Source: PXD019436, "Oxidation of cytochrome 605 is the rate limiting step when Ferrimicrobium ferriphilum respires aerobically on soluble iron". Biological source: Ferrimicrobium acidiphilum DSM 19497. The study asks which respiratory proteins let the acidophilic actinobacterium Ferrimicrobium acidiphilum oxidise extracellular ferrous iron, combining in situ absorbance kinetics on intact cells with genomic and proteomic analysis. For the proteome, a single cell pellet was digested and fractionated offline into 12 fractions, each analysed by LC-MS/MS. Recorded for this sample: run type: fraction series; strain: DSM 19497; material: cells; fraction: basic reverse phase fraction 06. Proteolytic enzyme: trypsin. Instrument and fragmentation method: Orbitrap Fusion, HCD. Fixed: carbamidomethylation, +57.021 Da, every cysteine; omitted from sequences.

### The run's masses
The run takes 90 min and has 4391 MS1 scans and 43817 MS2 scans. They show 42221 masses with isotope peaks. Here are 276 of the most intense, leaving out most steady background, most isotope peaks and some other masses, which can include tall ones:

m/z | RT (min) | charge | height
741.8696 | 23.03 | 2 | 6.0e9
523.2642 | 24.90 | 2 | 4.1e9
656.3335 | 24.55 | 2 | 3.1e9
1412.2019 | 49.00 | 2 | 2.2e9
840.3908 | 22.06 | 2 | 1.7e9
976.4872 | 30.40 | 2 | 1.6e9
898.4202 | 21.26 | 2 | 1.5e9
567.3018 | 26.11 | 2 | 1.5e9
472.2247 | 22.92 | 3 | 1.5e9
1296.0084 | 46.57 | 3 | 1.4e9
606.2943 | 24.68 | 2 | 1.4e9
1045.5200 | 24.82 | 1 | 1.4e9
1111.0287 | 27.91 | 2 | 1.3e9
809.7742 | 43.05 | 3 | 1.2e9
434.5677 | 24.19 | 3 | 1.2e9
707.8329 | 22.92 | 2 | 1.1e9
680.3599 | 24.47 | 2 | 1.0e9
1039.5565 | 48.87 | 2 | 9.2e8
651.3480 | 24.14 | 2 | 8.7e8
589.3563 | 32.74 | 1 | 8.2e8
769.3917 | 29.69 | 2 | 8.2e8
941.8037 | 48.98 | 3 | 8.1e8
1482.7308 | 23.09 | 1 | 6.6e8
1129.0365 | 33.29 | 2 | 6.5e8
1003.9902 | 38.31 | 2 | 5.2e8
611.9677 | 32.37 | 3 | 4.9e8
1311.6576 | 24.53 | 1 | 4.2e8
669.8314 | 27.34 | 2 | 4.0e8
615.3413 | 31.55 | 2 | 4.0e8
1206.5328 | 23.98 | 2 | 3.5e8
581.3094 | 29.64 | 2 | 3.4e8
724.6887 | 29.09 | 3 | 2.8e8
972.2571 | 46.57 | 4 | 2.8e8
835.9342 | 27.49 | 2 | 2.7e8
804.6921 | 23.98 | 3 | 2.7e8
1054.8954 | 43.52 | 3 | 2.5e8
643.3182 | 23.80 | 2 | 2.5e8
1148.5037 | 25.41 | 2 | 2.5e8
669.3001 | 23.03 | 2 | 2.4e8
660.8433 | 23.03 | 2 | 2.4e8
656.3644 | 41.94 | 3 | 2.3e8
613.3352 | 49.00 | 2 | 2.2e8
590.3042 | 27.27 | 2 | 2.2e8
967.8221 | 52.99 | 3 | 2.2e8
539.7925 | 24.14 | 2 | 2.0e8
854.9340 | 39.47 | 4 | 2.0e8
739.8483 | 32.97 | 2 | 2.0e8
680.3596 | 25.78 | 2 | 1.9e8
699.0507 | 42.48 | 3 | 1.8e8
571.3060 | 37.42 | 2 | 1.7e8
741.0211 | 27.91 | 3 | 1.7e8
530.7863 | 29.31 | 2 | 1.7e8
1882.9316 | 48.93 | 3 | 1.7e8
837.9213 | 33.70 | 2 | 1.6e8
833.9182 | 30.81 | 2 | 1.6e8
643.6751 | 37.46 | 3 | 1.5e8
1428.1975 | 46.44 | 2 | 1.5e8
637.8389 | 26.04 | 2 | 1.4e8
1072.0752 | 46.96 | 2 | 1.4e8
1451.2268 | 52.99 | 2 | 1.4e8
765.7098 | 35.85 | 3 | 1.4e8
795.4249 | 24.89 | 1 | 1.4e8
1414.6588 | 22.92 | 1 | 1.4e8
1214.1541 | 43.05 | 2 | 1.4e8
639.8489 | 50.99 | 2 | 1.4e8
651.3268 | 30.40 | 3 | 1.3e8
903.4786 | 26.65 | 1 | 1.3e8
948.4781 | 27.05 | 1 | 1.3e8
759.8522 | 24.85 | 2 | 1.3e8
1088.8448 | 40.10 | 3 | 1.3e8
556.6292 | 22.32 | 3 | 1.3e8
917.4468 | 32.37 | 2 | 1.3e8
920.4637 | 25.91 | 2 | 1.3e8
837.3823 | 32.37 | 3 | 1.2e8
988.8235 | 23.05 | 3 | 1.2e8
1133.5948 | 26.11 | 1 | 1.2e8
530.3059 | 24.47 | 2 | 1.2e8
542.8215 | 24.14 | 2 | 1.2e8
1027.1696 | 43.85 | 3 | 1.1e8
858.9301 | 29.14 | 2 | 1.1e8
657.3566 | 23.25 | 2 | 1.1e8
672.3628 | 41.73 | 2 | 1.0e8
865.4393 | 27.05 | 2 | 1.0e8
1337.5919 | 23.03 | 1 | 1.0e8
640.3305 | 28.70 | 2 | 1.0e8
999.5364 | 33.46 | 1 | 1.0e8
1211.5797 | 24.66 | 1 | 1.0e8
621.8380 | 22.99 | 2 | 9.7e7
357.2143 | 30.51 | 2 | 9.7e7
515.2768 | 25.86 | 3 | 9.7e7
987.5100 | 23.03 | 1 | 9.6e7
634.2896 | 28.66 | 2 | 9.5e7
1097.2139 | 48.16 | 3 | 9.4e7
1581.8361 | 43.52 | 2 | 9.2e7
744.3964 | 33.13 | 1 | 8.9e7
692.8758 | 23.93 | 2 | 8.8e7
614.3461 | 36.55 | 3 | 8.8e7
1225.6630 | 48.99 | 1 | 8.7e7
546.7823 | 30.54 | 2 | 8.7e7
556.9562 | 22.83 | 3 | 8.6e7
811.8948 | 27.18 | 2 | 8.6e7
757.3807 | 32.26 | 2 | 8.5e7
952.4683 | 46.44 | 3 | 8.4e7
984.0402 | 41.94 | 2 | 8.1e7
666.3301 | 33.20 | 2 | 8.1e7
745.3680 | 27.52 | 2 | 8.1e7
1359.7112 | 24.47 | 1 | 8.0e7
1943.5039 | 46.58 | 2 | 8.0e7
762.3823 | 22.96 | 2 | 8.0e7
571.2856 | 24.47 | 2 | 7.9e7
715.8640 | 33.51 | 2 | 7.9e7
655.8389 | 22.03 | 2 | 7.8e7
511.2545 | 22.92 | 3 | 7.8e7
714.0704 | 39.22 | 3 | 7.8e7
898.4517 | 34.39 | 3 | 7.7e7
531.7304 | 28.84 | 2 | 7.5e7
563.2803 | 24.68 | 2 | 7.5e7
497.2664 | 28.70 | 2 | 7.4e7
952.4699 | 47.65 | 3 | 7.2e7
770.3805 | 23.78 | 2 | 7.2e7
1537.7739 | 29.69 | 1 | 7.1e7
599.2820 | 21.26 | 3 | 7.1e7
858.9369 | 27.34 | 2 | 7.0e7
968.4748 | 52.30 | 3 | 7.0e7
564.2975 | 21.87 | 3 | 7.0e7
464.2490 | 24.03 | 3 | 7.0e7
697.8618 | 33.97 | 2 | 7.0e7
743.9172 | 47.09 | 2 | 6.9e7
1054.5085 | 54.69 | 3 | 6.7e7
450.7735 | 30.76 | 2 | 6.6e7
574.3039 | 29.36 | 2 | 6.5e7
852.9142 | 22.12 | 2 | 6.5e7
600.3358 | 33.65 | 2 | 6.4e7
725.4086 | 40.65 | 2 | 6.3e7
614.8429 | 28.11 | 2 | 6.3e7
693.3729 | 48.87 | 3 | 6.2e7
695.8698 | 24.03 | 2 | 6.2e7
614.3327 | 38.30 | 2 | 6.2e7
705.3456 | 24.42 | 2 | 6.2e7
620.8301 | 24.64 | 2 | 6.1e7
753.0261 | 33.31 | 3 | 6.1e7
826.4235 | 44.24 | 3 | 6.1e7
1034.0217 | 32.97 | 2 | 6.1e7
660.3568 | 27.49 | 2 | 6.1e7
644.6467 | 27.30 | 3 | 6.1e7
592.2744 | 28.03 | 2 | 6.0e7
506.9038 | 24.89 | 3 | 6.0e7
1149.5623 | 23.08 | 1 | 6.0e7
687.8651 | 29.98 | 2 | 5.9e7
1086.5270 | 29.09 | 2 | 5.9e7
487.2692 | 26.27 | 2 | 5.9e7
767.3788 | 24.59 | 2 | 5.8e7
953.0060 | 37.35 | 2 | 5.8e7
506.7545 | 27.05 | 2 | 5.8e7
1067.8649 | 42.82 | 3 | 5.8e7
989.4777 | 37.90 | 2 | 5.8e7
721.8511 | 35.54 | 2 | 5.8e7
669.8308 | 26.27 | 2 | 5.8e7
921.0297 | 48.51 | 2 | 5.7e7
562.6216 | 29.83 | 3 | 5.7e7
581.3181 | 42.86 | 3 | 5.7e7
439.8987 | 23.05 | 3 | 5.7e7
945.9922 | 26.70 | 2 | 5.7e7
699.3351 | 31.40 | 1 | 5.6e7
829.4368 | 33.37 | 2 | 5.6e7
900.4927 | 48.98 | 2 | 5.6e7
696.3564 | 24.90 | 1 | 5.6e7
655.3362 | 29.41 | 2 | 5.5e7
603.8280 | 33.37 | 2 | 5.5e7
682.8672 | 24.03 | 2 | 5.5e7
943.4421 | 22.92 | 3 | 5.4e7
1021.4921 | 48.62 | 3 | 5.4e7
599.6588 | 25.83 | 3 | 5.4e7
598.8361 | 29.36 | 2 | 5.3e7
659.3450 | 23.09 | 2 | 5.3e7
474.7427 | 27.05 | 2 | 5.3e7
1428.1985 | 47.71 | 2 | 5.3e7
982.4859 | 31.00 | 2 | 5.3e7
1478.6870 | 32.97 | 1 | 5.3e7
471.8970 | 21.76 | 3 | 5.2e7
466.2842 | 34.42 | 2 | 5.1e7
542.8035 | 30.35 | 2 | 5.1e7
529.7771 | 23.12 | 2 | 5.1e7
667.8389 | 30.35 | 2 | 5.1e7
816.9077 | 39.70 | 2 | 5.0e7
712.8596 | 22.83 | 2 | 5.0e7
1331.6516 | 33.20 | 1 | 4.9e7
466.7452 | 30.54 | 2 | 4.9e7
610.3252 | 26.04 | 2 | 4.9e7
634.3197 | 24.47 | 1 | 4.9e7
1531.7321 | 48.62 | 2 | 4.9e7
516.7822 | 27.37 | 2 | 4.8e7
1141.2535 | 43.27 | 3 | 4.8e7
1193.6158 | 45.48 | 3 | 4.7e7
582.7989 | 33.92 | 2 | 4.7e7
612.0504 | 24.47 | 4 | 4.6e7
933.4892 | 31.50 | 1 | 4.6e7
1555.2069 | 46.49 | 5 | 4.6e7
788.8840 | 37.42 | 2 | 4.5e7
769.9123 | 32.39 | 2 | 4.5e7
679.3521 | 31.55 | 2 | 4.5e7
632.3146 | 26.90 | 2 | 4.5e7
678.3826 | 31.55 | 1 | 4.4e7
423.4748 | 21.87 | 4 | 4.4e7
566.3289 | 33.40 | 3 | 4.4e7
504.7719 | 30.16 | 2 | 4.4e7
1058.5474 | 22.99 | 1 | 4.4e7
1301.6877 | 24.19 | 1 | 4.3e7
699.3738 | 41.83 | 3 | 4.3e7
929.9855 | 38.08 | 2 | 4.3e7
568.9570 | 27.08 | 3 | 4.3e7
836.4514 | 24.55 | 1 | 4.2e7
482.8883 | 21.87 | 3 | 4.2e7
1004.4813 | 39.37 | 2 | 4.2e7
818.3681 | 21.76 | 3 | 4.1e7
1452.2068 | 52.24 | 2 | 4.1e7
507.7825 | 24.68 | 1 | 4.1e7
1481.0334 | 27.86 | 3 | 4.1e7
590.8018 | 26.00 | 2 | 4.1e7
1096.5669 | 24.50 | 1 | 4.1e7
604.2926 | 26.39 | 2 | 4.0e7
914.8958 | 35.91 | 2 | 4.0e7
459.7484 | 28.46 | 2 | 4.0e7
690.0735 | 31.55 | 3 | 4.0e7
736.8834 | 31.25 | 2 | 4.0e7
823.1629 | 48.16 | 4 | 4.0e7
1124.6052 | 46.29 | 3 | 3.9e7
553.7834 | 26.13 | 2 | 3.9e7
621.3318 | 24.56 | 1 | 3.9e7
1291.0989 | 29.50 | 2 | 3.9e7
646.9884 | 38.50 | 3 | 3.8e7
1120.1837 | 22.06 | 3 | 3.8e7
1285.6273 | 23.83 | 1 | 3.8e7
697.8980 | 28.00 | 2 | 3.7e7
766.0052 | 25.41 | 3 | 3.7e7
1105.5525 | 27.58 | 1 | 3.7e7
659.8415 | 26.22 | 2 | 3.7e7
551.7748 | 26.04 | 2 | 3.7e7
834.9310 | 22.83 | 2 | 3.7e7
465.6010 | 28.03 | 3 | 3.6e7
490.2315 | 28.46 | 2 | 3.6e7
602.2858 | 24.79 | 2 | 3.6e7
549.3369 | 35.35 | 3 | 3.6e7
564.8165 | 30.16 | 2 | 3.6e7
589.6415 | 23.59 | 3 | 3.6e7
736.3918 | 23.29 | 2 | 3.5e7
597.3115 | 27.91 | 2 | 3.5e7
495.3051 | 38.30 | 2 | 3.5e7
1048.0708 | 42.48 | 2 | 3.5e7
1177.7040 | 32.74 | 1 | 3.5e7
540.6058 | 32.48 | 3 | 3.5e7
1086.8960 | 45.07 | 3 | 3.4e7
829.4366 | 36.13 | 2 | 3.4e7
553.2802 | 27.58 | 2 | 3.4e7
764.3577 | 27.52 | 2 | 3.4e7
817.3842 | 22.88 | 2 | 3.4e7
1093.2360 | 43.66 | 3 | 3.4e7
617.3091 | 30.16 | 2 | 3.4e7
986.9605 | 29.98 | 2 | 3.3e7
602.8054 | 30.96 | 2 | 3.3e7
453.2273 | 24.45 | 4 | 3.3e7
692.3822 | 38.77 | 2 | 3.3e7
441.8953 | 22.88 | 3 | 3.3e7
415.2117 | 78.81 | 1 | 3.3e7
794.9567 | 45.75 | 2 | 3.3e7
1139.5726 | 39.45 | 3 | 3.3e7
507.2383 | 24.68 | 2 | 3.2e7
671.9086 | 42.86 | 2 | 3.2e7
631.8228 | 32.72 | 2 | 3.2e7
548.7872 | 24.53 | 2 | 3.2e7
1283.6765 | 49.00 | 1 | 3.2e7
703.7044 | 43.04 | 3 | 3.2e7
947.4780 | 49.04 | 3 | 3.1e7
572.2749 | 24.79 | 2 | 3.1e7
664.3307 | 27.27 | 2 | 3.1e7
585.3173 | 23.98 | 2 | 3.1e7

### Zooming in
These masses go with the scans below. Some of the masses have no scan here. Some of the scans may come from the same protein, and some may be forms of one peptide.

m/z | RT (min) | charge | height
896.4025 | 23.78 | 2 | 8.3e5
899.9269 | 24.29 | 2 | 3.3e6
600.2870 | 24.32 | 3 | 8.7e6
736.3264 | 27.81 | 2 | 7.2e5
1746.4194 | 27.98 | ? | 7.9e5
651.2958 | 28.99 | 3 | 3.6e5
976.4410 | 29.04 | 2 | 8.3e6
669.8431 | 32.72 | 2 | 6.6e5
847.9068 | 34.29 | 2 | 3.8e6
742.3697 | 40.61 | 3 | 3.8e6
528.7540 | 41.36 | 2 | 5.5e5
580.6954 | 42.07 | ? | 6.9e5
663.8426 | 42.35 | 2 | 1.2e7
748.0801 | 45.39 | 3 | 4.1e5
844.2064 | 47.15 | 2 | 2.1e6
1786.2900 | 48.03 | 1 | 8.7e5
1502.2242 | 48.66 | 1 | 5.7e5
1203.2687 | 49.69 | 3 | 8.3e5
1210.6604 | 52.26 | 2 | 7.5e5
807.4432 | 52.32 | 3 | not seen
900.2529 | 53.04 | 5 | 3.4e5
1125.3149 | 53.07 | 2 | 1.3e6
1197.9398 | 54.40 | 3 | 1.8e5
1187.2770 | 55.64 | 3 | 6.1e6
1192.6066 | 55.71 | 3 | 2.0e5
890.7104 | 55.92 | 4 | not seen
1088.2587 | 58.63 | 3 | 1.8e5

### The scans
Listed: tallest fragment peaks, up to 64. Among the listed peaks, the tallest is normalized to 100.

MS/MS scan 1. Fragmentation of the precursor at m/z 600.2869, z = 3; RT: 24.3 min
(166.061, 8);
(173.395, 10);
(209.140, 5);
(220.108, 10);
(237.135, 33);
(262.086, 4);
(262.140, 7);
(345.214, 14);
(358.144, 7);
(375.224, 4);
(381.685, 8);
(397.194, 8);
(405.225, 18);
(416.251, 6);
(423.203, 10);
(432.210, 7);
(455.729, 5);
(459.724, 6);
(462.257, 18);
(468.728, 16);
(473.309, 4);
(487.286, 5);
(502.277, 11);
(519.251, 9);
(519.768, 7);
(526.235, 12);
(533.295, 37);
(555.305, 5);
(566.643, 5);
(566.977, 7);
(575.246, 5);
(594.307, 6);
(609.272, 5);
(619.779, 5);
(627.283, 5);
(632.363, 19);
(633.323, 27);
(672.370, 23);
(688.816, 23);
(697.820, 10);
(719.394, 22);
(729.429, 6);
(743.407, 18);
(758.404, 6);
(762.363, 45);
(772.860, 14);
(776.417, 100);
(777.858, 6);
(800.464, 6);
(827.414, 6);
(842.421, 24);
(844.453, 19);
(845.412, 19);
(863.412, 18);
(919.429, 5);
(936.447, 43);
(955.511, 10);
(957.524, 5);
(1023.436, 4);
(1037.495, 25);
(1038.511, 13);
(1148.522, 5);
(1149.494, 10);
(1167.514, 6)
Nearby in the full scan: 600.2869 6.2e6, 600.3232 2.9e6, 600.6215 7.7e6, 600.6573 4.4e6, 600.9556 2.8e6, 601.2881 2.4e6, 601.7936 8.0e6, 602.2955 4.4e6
Possible identities:
- VHPAPMETCGSVASLDK (confidence 0.99)
From: Carbon monoxide dehydrogenase large chain (cutL2, A0A0D8FV27)
Peaks accounted for: y8 (776.417) | b7 (762.363) | y9 (936.447) | y5 (533.295) | b2 (237.135) | b6 (633.323) | y10 (1037.495) | y13-18(2+) (688.816) | y7 (719.394) | y6 (632.363) | b4 (405.225) | b8 (863.412) | y4 (462.257) | y9(2+) (468.728) | y15-18(2+) (772.860) | internal PAPME (526.235) | b5 (502.277) | y13(2+) (697.820) | b8-18(2+) (423.203) | b11-18 (1149.494) | y10(2+) (519.251) | internal PAPM (397.194) | b7(2+) (381.685) | y2 (262.140) | b8(2+) (432.210) | internal PME (358.144) | y9-18(2+) (459.724) | y8-18 (758.404) | y11-18 (1148.522) | b11-18(2+) (575.246) | a2 (209.140) | y9-17 (919.429) | internal PAPMET (627.283) | internal TC (262.086) | y3 (375.224) | b9 (1023.436)

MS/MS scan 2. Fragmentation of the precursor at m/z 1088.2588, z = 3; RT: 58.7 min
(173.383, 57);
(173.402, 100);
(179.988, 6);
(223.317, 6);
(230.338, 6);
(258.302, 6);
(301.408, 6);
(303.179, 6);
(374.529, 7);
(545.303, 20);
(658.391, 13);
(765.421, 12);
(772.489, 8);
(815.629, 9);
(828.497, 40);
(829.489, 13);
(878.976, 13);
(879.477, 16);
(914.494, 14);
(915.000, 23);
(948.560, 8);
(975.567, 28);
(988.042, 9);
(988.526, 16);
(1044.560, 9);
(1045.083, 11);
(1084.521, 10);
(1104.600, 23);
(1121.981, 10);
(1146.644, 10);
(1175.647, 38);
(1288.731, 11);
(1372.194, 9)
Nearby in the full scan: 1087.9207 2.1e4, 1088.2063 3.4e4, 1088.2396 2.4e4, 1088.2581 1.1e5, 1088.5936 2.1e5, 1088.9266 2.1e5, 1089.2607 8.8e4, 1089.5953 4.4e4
Possible identities:
- LTVVFALSPEKLDDVEAFLAEFGLIELQR (confidence 0.90)
From: Acetolactate synthase small subunit (ilvH, A0A0D8FWZ6)
Peaks accounted for: y7 (828.497) | y10 (1175.647) | y8 (975.567) | y9 (1104.600) | b17(2+) 13C (915.000) | y4 (545.303) | b16(2+) 13C (879.477) | b17(2+) (914.494) | b16(2+) (878.976) | y5 (658.391) | y11 (1288.731) | y2 (303.179)

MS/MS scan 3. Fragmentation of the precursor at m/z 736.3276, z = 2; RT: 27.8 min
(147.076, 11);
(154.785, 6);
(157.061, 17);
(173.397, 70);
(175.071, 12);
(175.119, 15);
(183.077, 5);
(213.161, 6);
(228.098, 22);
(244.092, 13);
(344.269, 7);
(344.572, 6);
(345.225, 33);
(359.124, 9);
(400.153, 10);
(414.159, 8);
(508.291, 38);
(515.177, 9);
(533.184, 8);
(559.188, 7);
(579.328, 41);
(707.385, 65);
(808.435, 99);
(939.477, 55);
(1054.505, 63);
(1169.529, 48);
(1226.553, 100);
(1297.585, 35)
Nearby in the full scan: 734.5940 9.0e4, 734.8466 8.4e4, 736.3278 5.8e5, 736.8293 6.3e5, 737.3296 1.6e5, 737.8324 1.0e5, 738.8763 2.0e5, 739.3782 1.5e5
Possible identities:
- SSAGDDMTQAYGLR (confidence 0.99)
From: Double zinc ribbon (FEAC_27580, A0A0D8FQG7)
Peaks accounted for: y11 (1226.553) | y7 (808.435) | y6 (707.385) | y9 (1054.505) | y8 (939.477) | y10 (1169.529) | y5 (579.328) | y4 (508.291) | y12 (1297.585) | y3 (345.225) | b3-18 (228.098) | b2-18 (157.061) | y1 (175.119) | internal AGD (244.092) | b2 (175.071) | a2 (147.076) | b5-18 (400.153) | internal AGDD (359.124) | b6-18 (515.177) | b6 (533.184)

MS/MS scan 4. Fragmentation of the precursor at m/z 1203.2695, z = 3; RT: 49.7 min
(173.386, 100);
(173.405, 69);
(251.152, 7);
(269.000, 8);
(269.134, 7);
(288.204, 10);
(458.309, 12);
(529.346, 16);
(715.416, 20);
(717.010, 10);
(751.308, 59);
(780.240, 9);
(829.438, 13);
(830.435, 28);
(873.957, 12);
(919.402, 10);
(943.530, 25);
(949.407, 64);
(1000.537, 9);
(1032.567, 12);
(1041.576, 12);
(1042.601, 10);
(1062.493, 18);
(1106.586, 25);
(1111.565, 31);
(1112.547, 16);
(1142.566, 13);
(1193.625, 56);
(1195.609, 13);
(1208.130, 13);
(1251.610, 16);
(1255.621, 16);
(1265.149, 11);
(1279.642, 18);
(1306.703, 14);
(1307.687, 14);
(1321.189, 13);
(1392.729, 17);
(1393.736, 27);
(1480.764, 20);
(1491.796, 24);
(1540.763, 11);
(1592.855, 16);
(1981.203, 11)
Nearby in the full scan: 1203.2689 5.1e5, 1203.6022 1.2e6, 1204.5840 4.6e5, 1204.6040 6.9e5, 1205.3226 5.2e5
Possible identities:
- HLPGIW[Dioxidation]FLDPALVTTAM[Oxidation]SESSISYLDGEAGILR (confidence 0.80)
From: Citrate synthase (aarA, A0A0D8FWD8), if the peptide is right
Peaks accounted for: y11 (1193.625) | b9 (1111.565) | y8 (830.435) | y13 (1393.736) | y9 (943.530) | y10 (1106.586) | b13 (1491.796) | y14 (1480.764) | y7 (715.416) | b11 (1279.642) | b12 (1392.729) | b23(2+) (1251.610) | y5 (529.346) | b14 (1592.855) | y12 (1306.703) | b21-18(2+) (1142.566) | y4 (458.309) | b16-18(2+) (873.957) | y2 (288.204) | b2 (251.152)

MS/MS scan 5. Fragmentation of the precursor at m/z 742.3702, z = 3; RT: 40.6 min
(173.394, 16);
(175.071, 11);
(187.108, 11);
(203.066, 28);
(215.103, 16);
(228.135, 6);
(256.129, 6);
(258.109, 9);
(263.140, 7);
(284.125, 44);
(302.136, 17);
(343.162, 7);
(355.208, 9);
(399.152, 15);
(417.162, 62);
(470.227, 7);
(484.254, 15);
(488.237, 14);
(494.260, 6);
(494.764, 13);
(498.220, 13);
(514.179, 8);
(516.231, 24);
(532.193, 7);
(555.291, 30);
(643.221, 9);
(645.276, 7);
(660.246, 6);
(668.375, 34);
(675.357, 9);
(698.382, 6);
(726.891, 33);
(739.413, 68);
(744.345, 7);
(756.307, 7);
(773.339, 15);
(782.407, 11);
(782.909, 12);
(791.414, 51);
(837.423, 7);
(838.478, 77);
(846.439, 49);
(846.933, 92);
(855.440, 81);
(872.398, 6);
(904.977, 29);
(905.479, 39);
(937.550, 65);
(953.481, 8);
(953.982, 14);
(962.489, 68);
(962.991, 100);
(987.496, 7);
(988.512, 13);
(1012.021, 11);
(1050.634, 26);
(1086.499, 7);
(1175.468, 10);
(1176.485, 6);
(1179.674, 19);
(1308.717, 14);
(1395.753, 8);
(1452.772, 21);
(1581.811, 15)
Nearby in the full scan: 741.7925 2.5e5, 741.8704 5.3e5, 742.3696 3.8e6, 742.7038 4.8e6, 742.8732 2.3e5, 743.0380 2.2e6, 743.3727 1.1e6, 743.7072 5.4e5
Possible identities:
- DSVDVQEGSEEIVVALAEHAK (confidence 0.99)
From: PTS-dependent dihydroxyacetone kinase, ADP-binding subunit DhaL (dhaL, A0A0D8FQG5)
Peaks accounted for: y18(2+) 13C (962.991) | y16-17(2+) (846.933) | y16(2+) (855.440) | y8 (838.478) | y18(2+) (962.489) | y7 (739.413) | y9 (937.550) | b4 (417.162) | y15(2+) (791.414) | y16-18(2+) (846.439) | b3-18 (284.125) | y17(2+) 13C (905.479) | y6 (668.375) | y14(2+) (726.891) | y5 (555.291) | y17(2+) (904.977) | b2 (203.066) | y10 (1050.634) | b5 (516.231) | y14 (1452.772) | y11 (1179.674) | b3 (302.136) | internal VD (215.103) | b7 (773.339) | y15 (1581.811) | b4-18 (399.152) | y4 (484.254) | a5 (488.237) | y18-17(2+) (953.982) | y12 (1308.717) | b5-18 (498.220) | y15-18(2+) 13C (782.909) | a2 (175.071) | y19(2+) (1012.021) | internal SV (187.108) | y15-18(2+) (782.407) | b11 (1175.468) | y3 (355.208) | internal QE (258.109) | y18-18(2+) (953.481) | y13 (1395.753) | internal DVQ (343.162) | b7-17 (756.307) | internal VQ (228.135) | y13(2+) (698.382)

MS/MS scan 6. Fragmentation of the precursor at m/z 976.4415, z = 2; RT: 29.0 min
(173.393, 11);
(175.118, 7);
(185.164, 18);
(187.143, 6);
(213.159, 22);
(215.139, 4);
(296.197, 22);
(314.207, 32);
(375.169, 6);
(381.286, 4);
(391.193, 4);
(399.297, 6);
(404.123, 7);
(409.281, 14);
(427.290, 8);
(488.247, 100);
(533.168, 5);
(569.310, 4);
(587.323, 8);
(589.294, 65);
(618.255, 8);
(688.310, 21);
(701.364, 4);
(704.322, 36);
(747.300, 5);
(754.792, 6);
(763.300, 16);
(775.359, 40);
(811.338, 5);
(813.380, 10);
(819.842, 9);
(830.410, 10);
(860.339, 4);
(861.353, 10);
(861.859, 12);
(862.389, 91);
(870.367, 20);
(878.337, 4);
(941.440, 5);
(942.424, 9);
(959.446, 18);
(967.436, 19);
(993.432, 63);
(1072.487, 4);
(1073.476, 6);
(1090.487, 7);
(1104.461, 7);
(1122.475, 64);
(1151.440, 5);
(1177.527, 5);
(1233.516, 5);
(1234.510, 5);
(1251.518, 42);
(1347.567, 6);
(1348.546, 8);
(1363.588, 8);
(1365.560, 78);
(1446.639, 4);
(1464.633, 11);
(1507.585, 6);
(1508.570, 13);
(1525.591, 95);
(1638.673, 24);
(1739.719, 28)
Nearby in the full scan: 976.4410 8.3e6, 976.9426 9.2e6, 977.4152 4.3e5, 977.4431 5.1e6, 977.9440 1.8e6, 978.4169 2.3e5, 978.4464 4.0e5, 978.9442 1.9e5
Possible identities:
- LVTLCNEEMSADTPSER (confidence 0.99)
From: Uncharacterized protein (FEAC_02540, A0A0D8FYU5)
Peaks accounted for: y4 (488.247) | y13 (1525.591) | y8 (862.389) | y12 (1365.560) | y5 (589.294) | y10 (1122.475) | y9 (993.432) | y11 (1251.518) | y7 (775.359) | y6 (704.322) | b3 (314.207) | y15 (1739.719) | y14 (1638.673) | b3-18 (296.197) | b2 (213.159) | y15(2+) (870.367) | prec-18(2+) (967.436) | b8 (959.446) | a2 (185.164) | y13(2+) (763.300) | b4-18 (409.281) | y13-17 (1508.570) | y15-17(2+) (861.859) | b13 (1464.633) | b7-17 (813.380) | b7 (830.410) | y15-18(2+) (861.353) | y14(2+) (819.842) | b8-17 (942.424) | b5 (587.323) | b4 (427.290) | b12 (1363.588) | b9 (1090.487) | internal CNE (404.123) | y1 (175.118) | y10-18 (1104.461) | a4 (399.297) | internal TLC (375.169) | internal TL-28 (187.143) | y13-17(2+) (754.792) | y13-18 (1507.585) | y11-18 13C (1234.510) | b8-18 (941.440) | b10 (1177.527) | internal CNEE (533.168) | y11-18 (1233.516) | b6 (701.364) | y3 (391.193) | b9-18 (1072.487) | b5-18 (569.310) | internal TL (215.139)

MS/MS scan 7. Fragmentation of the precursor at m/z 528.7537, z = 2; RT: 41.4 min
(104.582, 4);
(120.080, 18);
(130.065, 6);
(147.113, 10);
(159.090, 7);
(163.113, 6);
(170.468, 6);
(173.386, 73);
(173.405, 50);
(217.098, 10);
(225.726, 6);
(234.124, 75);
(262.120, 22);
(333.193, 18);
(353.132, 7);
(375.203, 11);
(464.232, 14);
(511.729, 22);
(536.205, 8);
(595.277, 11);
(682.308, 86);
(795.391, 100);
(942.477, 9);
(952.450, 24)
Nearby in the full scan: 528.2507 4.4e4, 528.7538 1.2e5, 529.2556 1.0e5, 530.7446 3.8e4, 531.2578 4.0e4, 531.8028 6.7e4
Possible identities:
- NFLSMMWK (confidence 0.99)
From: Citrate synthase (aarA, A0A0D8FWD8)
Peaks accounted for: y6 (795.391) | y5 (682.308) | a2 (234.124) | b2 (262.120) | y2 (333.193) | immonium F (120.080) | y3 (464.232) | y4 (595.277) | b3 (375.203) | y1 (147.113) | internal SMMW (536.205) | immonium W (159.090)

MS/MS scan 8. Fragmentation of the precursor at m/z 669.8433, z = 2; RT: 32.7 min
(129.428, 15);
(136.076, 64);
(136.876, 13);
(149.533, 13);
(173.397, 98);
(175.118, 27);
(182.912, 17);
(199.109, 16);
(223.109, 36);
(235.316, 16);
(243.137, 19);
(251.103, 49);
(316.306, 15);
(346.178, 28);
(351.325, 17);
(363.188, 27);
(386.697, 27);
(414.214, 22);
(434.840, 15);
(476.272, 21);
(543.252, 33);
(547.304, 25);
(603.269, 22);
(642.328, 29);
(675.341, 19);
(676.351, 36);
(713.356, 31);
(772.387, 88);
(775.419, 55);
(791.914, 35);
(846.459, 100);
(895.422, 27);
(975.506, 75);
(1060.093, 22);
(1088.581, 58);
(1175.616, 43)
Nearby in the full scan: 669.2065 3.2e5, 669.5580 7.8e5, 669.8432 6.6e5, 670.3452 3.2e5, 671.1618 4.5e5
Possible identities:
- YSLQ[Deamidated]AVEAISEK (confidence 0.99)
From: Helix-turn-helix domain protein (FEAC_22890, A0A0D8FUR1)
Peaks accounted for: y8 (846.459) | y9 (975.506) | immonium Y (136.076) | y10 (1088.581) | y7 (775.419) | b2 (251.103) | y11 (1175.616) | a2 (223.109) | y6 (676.351) | b3-18 (346.178) | y3 (363.188) | y5 (547.304) | y4 (476.272)

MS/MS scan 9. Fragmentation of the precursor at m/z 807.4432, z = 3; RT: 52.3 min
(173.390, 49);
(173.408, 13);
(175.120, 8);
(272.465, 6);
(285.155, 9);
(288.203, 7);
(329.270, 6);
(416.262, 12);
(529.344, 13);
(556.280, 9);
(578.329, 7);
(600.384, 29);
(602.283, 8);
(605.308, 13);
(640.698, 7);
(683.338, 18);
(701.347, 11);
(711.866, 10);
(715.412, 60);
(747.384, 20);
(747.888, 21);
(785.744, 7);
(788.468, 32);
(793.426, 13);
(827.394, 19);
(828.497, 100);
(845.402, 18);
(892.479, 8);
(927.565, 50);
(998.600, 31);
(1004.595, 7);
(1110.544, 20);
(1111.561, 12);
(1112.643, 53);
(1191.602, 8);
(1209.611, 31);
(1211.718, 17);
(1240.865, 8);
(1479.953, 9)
Possible identities:
- GVGESATVGSPPAVVNAVLDALQIR (confidence 0.99)
From: Carbon monoxide dehydrogenase large chain (cutL2, A0A0D8FV27)
Peaks accounted for: y7 (828.497) | y6 (715.412) | y10 (1112.643) | y8 (927.565) | y15(2+) (788.468) | y9 (998.600) | b14 (1209.611) | y5 (600.384) | b13 (1110.544) | b10-18 (827.394) | b10 (845.402) | b8-18 (683.338) | y11 (1211.718) | y4 (529.344) | y3 (416.262) | b8 (701.347) | internal VNA (285.155) | b14-18 (1191.602) | y1 (175.120) | b7 (602.283) | internal PPAVVN (578.329) | y2 (288.203)

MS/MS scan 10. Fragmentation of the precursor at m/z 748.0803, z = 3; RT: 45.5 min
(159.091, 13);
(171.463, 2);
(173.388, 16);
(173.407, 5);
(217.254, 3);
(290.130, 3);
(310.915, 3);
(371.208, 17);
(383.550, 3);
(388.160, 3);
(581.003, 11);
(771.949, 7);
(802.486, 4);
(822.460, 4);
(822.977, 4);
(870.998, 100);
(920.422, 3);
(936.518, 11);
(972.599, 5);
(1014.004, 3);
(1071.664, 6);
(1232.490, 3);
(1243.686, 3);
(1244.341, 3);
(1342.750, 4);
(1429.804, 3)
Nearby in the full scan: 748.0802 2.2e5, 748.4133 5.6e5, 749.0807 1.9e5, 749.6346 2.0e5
Possible identities:
- LAWMPTLSGDVVAVLATDKVR (confidence 0.90)
From: Carbon monoxide dehydrogenase large chain (cutL2, A0A0D8FV27)
Peaks accounted for: y17(2+) (870.998) | b3 (371.208) | immonium W (159.091) | y18(2+) (936.518) | y15(2+) (771.949) | y10 (1071.664) | y9 (972.599) | y7 (802.486) | y16(2+) (822.460) | y13 (1342.750) | y14 (1429.804)

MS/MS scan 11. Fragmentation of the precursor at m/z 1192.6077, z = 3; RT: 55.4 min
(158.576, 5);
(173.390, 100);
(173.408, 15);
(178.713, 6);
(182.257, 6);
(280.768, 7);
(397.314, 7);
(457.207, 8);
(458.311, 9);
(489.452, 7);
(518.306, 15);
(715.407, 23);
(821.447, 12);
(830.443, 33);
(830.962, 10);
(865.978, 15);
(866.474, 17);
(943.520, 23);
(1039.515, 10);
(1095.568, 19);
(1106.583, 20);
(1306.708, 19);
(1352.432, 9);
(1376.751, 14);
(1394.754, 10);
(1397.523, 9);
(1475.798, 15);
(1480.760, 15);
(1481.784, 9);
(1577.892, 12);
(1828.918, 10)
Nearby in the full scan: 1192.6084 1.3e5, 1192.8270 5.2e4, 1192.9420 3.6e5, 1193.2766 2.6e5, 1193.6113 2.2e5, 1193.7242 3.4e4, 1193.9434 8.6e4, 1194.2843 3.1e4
Possible identities:
- HLPGIW[Oxidation]FLDPALVTTAMSESSISYLDGEAGILR (confidence 0.65)
- HLPGIWFLDPALVTTAM[Oxidation]SESSISYLDGEAGILR (confidence 0.10)
- HLP[Oxidation]GIWFLDPALVTTAMSESSISYLDGEAGILR (confidence 0.10)
The site of the modification is ambiguous.
From: Citrate synthase (aarA, A0A0D8FWD8)
Peaks accounted for, taking the likeliest candidate: y8 (830.443) | y7 (715.407) | y9 (943.520) | y10 (1106.583) | y12 (1306.708) | b9 (1095.568) | b16-18(2+) 13C (866.474) | b13 (1475.798) | b5 (518.306) | y14 (1480.760) | b16-18(2+) (865.978) | b12 (1376.751) | b19-18(2+) (1039.515) | y4 (458.311)

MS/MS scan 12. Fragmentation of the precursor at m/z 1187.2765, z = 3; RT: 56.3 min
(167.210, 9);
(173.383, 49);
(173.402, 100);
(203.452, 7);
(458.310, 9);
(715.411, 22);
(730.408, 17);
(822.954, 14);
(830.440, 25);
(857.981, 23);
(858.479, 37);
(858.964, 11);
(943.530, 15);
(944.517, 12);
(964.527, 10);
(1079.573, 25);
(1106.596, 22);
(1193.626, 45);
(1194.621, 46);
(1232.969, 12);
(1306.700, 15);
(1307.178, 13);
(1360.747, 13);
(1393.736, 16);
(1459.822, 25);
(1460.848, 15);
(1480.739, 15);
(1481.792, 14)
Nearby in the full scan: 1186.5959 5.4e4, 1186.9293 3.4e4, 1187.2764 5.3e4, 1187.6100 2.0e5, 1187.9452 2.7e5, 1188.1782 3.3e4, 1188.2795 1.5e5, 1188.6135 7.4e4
Possible identities:
- HLPGIWFLDPALVTTAMSESSISYLDGEAGILR (confidence 0.90)
From: Citrate synthase (aarA, A0A0D8FWD8)
Peaks accounted for: y11 13C (1194.621) | y11 (1193.626) | b16-18(2+) 13C (858.479) | y8 (830.440) | b13 (1459.822) | b9 (1079.573) | b16-18(2+) (857.981) | y7 (715.411) | y10 (1106.596) | b13(2+) (730.408) | y13 (1393.736) | y12 (1306.700) | y9 (943.530) | y14 (1480.739) | b12 (1360.747) | b8 (964.527) | y4 (458.310)

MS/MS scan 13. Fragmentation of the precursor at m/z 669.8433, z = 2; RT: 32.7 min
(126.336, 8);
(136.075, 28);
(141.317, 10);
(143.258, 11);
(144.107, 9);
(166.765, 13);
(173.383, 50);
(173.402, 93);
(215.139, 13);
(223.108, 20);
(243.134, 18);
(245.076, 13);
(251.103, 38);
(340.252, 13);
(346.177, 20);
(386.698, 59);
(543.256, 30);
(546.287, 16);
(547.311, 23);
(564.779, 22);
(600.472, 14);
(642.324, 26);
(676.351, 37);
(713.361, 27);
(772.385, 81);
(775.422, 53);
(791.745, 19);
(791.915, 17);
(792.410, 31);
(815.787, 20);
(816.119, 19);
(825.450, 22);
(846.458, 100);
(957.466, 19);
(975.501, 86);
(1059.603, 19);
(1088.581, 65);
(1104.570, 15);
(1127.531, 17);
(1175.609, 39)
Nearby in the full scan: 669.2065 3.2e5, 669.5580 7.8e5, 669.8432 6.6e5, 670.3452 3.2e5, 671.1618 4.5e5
The same precursor as scan 8 and at about the same time. Shared peaks include that scan's b2, y5, y6, y7, y8, y9, y10 and y11.
Possible identities:
- YSLQ[Deamidated]AVEAISEK (confidence 0.99)
From: Helix-turn-helix domain protein (FEAC_22890, A0A0D8FUR1)
Peaks accounted for: y8 (846.458) | y9 (975.501) | y10 (1088.581) | y7 (775.422) | y11 (1175.609) | b2 (251.103) | y6 (676.351) | immonium Y (136.075) | y5 (547.311) | b3-18 (346.177) | a2 (223.108) | internal LQ[Deamidated] (243.134) | internal LQ[Deamidated]-28 (215.139)

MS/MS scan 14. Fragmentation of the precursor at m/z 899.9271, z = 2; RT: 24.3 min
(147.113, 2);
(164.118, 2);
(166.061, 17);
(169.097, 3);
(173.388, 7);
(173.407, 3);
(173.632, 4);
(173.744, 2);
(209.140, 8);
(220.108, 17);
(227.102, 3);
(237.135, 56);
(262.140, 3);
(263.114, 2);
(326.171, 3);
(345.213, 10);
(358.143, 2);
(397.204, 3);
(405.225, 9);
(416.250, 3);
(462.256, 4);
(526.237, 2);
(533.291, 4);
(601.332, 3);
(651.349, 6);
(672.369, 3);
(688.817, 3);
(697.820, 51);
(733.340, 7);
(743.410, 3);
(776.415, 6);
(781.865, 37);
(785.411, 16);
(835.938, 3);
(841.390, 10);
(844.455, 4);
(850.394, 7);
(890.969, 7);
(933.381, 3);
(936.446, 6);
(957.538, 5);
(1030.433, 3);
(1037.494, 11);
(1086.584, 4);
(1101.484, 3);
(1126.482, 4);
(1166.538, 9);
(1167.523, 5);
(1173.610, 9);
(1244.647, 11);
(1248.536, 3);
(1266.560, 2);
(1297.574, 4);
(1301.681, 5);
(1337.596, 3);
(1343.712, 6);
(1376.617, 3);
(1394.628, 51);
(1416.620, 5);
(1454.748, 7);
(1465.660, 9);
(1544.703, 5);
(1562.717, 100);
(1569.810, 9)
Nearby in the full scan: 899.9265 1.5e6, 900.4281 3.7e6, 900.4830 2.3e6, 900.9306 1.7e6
The same neutral mass as scan 1, at another charge and at about the same time. The peaks in common include that scan's b4, y2, y4, y5, y8, y9, y10 and y13(2+).
Possible identities:
- VHPAPMETCGSVASLDK (confidence 0.99)
From: Carbon monoxide dehydrogenase large chain (cutL2, A0A0D8FV27)
Peaks accounted for: y15 (1562.717) | b2 (237.135) | y13(2+) (697.820) | y13 (1394.628) | y15(2+) (781.865) | y10 (1037.494) | y16-18(2+) (841.390) | y11 (1166.538) | b4 (405.225) | y14 (1465.660) | a2 (209.140) | y16(2+) (850.394) | y14(2+) (733.340) | y8 (776.415) | y9 (936.446) | y15-18 (1544.703) | y4 (462.256) | y12 (1297.574) | y5 (533.291) | internal PA (169.097) | y13-18(2+) (688.817) | y2 (262.140) | b13 (1337.596) | y13-18 (1376.617) | b12 (1266.560) | y1 (147.113) | internal PME (358.143) | internal PAPME (526.237)

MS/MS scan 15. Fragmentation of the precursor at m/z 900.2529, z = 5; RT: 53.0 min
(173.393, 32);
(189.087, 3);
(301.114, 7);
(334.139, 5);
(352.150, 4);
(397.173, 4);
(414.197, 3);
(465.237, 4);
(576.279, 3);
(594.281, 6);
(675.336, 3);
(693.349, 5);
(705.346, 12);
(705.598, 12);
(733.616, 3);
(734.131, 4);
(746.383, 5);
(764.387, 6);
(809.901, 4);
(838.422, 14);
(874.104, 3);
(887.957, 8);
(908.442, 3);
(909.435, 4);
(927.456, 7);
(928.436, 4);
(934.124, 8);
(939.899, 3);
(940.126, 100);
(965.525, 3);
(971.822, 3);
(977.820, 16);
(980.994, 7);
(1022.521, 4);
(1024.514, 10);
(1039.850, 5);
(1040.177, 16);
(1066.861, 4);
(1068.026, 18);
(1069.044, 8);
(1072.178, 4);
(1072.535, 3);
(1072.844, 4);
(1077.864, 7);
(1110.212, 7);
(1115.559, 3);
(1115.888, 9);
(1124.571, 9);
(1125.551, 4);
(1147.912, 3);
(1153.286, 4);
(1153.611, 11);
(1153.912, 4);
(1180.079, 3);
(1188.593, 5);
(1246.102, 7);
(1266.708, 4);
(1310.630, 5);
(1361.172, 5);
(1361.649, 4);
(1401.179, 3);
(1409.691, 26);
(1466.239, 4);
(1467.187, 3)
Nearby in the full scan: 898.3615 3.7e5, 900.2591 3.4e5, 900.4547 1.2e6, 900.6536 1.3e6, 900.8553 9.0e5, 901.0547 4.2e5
Possible identities:
- STYLEVAYLLLNGELPTEDQLSSWVGEVTHHTFIHENVR (confidence 0.99)
From: Citrate synthase (aarA, A0A0D8FWD8)
Peaks accounted for: y24(3+) (940.126) | y24(2+) (1409.691) | y18(2+) (1068.026) | y25(3+) (977.820) | y27(3+) 13C (1040.177) | y14(2+) (838.422) | b10 (1153.611) | y17(2+) (1024.514) | y19(2+) (1124.571) | y29(3+) 13C (1115.888) | y15(2+) (887.957) | y16(2+) (980.994) | b8 (927.456) | internal NGE (301.114) | y28(3+) (1077.864) | y21(2+) (1246.102) | b7 (764.387) | b5 (594.281) | b6 (693.349) | b3-18 (334.139) | y20(2+) (1188.593) | b7-18 (746.383) | y23(2+) (1361.172) | y22(2+) (1310.630) | y27(3+) (1039.850) | b3 (352.150) | b9-18 (1022.521) | b11 (1266.708) | y13(2+) (809.901) | b8-18 (909.435) | y25(2+) (1466.239) | b4 (465.237) | y29(3+) (1115.559) | y24-17(2+) (1401.179) | y20-17(2+) (1180.079) | b2 (189.087) | y22(3+) (874.104) | b6-18 (675.336)

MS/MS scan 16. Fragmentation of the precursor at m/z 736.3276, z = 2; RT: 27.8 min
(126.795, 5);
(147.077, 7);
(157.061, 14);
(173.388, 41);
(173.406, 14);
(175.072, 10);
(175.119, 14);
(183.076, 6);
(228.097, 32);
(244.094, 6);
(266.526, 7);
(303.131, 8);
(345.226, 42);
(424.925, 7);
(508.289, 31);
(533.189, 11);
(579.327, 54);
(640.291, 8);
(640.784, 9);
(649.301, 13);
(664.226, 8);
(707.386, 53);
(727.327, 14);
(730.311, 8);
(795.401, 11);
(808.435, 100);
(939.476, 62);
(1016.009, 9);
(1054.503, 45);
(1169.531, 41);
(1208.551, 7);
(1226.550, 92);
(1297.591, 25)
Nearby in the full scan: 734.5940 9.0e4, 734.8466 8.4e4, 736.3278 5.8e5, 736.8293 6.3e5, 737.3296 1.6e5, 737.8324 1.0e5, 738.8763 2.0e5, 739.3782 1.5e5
Same precursor as scan 3 and at about the same time. The peaks in common include scan 3's y5, y6, y7, y8, y9, y10, y11 and y12.
Possible identities:
- SSAGDDMTQAYGLR (confidence 0.99)
From: Double zinc ribbon (FEAC_27580, A0A0D8FQG7)
Peaks accounted for: y7 (808.435) | y11 (1226.550) | y8 (939.476) | y5 (579.327) | y6 (707.386) | y9 (1054.503) | y3 (345.226) | y10 (1169.531) | b3-18 (228.097) | y4 (508.289) | y12 (1297.591) | prec-18(2+) (727.327) | b2-18 (157.061) | y1 (175.119) | y12(2+) (649.301) | b6 (533.189) | b2 (175.072) | y12-17(2+) (640.784) | b4 (303.131) | y12-18(2+) (640.291) | b7 (664.226) | y11-18 (1208.551) | a2 (147.077) | internal AGD (244.094)

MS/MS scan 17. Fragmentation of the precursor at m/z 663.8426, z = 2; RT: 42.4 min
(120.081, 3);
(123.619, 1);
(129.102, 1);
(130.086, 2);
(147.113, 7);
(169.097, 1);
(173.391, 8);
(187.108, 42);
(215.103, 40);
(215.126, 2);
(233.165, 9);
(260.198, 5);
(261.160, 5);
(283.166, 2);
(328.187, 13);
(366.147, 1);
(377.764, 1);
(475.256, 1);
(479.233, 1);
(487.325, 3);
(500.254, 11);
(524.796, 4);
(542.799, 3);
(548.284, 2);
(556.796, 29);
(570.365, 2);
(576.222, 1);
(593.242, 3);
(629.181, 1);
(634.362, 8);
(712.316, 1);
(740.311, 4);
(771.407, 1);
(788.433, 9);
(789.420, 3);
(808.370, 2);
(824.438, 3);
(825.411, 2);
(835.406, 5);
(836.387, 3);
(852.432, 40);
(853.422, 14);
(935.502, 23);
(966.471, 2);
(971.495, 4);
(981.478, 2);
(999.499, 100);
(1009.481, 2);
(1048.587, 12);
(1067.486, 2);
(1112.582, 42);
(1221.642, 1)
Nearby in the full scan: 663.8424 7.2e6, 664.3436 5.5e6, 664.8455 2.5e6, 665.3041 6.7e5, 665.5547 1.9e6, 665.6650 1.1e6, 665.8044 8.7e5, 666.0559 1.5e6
Possible identities: unknown

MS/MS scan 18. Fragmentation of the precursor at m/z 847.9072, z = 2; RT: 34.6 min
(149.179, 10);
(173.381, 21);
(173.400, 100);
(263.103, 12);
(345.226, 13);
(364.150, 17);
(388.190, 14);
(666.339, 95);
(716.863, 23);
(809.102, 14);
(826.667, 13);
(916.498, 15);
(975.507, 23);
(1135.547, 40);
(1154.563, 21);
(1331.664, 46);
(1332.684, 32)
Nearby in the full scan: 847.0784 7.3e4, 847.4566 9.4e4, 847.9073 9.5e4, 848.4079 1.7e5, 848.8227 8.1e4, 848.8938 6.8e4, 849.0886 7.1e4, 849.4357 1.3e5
Possible identities:
- DFTPVCTTELGEVAR (confidence 0.90)
From: Alkyl hydroperoxide reductase subunit C (FEAC_13370, A0A0D8FU90)
Peaks accounted for: y12(2+) (666.339) | y12 (1331.664) | y10 (1135.547) | y9 (975.507) | y13(2+) (716.863) | b3 (364.150) | y3 (345.226) | b2 (263.103)

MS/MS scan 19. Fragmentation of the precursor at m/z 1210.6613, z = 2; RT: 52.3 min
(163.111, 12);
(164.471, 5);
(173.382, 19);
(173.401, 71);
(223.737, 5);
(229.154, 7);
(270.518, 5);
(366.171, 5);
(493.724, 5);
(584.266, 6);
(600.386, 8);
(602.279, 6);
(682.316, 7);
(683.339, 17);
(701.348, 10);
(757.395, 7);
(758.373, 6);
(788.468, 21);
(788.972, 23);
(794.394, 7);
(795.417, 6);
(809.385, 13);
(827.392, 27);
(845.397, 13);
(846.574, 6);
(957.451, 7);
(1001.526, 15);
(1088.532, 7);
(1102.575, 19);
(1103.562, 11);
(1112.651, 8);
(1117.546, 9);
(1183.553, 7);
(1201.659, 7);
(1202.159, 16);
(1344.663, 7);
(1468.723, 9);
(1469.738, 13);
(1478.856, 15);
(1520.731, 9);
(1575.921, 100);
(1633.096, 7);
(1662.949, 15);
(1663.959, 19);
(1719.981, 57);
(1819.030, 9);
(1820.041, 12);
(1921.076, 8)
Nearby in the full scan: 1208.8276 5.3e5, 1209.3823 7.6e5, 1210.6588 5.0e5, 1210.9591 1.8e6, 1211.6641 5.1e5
Same neutral mass as scan 9, at another charge and at about the same time. The peaks in common include that scan's b7, b8, b10, y5, y10 and y15(2+).
Possible identities:
- GVGESATVGSPPAVVNAVLDALQIR (confidence 0.90)
From: Carbon monoxide dehydrogenase large chain (cutL2, A0A0D8FV27)
Peaks accounted for: y15 (1575.921) | y17 (1719.981) | b10-18 (827.392) | y15(2+) 13C (788.972) | y15(2+) (788.468) | y16 13C (1663.959) | b8-18 (683.339) | prec-17(2+) (1202.159) | y16 (1662.949) | y14 (1478.856) | b10 (845.397) | y18 13C (1820.041) | b8 (701.348) | y18 (1819.030) | y5 (600.386) | y10 (1112.651) | prec-18(2+) (1201.659) | b9 (758.373) | b7-18 (584.266) | b7 (602.279)

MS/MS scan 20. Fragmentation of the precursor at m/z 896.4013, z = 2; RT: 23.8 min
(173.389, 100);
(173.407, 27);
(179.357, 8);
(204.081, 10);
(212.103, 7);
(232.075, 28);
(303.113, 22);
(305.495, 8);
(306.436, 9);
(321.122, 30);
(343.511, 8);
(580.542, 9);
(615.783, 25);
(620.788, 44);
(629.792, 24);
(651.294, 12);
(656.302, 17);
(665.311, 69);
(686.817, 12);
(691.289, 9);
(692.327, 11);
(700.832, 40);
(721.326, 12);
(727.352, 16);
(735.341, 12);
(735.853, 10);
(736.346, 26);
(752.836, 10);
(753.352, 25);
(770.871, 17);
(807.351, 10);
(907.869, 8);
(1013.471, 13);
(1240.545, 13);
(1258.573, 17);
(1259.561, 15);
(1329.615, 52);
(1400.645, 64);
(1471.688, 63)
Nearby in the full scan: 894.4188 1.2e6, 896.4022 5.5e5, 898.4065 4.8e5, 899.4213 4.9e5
Possible identities:
- VVGSAHSDPYSSAAAACAA (confidence 0.90)
From: Citrate synthase (aarA, A0A0D8FWD8)
Peaks accounted for: b14(2+) (665.311) | b15 (1400.645) | b16 (1471.688) | b14 (1329.615) | b13-18(2+) (620.788) | b15(2+) (700.832) | y3 (321.122) | internal AC (232.075) | b16(2+) (736.346) | b8 (753.352) | b13(2+) (629.792) | y3-18 (303.113) | b13 (1258.573) | b14-18(2+) (656.302) | b16-18(2+) (727.352) | b10 (1013.471) | b13-18 (1240.545) | b8-18 (735.341) | b17-18(2+) (807.351) | internal AC-28 (204.081)

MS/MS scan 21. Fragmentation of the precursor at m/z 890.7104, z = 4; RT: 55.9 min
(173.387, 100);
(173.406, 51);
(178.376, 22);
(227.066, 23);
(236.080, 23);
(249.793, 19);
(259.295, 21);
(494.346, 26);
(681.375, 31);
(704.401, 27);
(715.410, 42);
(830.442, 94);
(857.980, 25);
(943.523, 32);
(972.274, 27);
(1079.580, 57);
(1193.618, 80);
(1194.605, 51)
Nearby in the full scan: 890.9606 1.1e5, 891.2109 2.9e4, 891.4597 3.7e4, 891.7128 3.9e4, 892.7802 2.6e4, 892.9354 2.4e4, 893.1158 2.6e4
Same neutral mass as scan 12, in a different charge state and at about the same time. Shared peaks include that scan's b9, y7, y8, y9 and y11.
Possible identities:
- HLPGIWFLDPALVTTAMSESSISYLDGEAGILR (confidence 0.60)
From: Citrate synthase (aarA, A0A0D8FWD8), if the peptide is right
Peaks accounted for: y8 (830.442) | y11 (1193.618) | b9 (1079.580) | y7 (715.410) | y9 (943.523) | b6 (704.401) | b16-18(2+) (857.980)

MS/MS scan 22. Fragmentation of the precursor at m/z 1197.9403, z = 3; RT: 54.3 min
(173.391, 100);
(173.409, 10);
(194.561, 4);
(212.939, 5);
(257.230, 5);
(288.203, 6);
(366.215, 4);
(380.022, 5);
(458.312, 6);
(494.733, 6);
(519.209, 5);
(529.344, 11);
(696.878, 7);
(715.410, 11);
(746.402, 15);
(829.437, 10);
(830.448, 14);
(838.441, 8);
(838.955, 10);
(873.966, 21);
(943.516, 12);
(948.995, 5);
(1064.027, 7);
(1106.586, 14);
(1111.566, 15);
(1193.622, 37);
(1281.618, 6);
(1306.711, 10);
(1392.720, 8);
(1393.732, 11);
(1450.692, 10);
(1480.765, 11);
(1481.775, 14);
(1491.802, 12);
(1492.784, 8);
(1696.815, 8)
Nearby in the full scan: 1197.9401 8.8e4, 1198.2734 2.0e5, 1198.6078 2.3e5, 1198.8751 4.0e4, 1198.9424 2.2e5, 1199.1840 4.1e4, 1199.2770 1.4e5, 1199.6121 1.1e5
Possible identities:
- HLPGIW[Dioxidation]FLDPALVTTAMSESSISYLDGEAGILR (confidence 0.35)
From: Citrate synthase (aarA, A0A0D8FWD8), if the peptide is right
Peaks accounted for: y11 (1193.622) | b16-18(2+) (873.966) | b9 (1111.566) | b13(2+) (746.402) | y14 13C (1481.775) | y10 (1106.586) | y8 (830.448) | y9 (943.516) | b13 (1491.802) | y5 (529.344) | y14 (1480.765) | y13 (1393.732) | y7 (715.410) | y12 (1306.711) | b15-18(2+) (838.441) | b12 (1392.720) | y16 (1696.815) | b12(2+) (696.878) | y2 (288.203) | y4 (458.312)

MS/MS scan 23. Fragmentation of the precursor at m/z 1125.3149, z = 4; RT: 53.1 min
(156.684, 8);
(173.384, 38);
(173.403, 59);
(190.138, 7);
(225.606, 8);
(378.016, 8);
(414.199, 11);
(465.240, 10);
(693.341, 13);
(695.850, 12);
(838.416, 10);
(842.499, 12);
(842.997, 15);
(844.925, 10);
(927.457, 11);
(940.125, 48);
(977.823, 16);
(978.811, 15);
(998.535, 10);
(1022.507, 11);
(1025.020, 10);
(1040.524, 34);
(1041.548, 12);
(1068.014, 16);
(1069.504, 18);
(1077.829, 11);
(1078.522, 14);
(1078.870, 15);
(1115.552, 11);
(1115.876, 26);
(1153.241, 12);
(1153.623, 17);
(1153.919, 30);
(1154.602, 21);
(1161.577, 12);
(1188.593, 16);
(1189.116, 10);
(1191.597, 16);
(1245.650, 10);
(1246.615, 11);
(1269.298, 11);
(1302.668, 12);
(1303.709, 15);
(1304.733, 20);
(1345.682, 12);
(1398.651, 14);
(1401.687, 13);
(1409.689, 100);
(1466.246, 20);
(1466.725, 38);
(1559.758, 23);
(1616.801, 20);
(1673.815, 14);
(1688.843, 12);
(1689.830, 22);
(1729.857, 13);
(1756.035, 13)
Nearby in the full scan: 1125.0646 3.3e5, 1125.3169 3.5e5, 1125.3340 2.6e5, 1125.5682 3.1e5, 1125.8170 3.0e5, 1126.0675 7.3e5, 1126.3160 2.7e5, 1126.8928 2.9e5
Possible identities:
- STYLEVAYLLLNGELPTEDQLSSWVGEVTHHTFIHENVR isolated at M+1 (confidence 0.60)
- STYLEVAYLLLN[Deamidated]GELPTEDQLSSWVGEVTHHTFIHENVR (confidence 0.30)
Deamidation and a 13C precursor both add about 1 Da.
From: Citrate synthase (aarA, A0A0D8FWD8)
Peaks accounted for, taking the likeliest candidate: y24(2+) (1409.689) | y24(3+) (940.125) | b9 (1040.524) | y25(2+) (1466.246) | b10 (1153.623) | y18(2+) (1068.014) | y25(3+) (977.823) | y20(2+) (1188.593) | b6 (693.341) | y11(2+) (695.850) | y30(3+) (1153.241) | b31(3+) (1161.577) | b8 (927.457) | internal LNGE (414.199) | y29(3+) (1115.552) | b9-18 (1022.507) | y14(2+) (838.416) | b4 (465.240)

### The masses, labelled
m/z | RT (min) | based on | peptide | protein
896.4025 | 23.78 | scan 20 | VVGSAHSDPYSSAAAACAA | aarA
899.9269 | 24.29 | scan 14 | VHPAPMETCGSVASLDK | cutL2
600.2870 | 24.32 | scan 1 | VHPAPMETCGSVASLDK | cutL2
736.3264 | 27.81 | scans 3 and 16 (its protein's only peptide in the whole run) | SSAGDDMTQAYGLR | Double zinc ribbon (A0A0D8FQG7) (rests on one peptide)
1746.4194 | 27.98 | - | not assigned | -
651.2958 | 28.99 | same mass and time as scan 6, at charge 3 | LVTLCNEEMSADTPSER | Uncharacterized protein (A0A0D8FYU5)
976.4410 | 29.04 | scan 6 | LVTLCNEEMSADTPSER | Uncharacterized protein (A0A0D8FYU5)
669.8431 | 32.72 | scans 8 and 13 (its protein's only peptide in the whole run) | YSLQ[Deamidated]AVEAISEK | Helix-turn-helix domain protein (A0A0D8FUR1) (rests on one peptide)
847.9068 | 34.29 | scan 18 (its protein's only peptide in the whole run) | DFTPVCTTELGEVAR | Alkyl hydroperoxide reductase subunit C (A0A0D8FU90) (rests on one peptide)
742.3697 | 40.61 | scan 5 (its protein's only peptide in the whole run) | DSVDVQEGSEEIVVALAEHAK | dhaL (rests on one peptide)
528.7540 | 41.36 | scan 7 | NFLSMMWK | aarA
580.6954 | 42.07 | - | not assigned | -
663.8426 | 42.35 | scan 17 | not assigned | -
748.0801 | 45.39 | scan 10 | LAWMPTLSGDVVAVLATDKVR | cutL2
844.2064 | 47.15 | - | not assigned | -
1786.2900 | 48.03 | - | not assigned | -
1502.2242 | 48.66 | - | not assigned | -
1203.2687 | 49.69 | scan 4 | HLPGIW[Dioxidation]FLDPALVTTAM[Oxidation]SESSISYLDGEAGILR (uncertain) | aarA, if the peptide is right
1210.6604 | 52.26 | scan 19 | GVGESATVGSPPAVVNAVLDALQIR | cutL2
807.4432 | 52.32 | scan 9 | GVGESATVGSPPAVVNAVLDALQIR | cutL2
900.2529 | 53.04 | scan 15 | STYLEVAYLLLNGELPTEDQLSSWVGEVTHHTFIHENVR | aarA
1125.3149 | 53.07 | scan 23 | STYLEVAYLLLNGELPTEDQLSSWVGEVTHHTFIHENVR isolated at M+1 (uncertain) | aarA
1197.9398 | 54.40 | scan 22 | HLPGIW[Dioxidation]FLDPALVTTAMSESSISYLDGEAGILR (only a guess) | aarA, if the peptide is right
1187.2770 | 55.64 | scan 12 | HLPGIWFLDPALVTTAMSESSISYLDGEAGILR | aarA
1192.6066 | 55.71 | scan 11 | HLPGIW[Oxidation]FLDPALVTTAMSESSISYLDGEAGILR (site uncertain) | aarA
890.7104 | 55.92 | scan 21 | HLPGIWFLDPALVTTAMSESSISYLDGEAGILR (uncertain) | aarA, if the peptide is right
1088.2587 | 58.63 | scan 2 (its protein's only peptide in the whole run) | LTVVFALSPEKLDDVEAFLAEFGLIELQR | ilvH (rests on one peptide)

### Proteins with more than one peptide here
- Scans 1, 9, 10, 14 and 19: 3 peptides of Carbon monoxide dehydrogenase large chain (cutL2, A0A0D8FV27). These scans cover residues 92-112, 203-219 and 756-780 of its 807 residues.
- Scans 7, 11, 12, 15, 20 and 23: 4 peptides of Citrate synthase (aarA, A0A0D8FWD8). These scans cover residues 33-65, 78-116, 195-202 and 239-257 of its 422 residues. Scans 4, 21 and 22 may belong here too.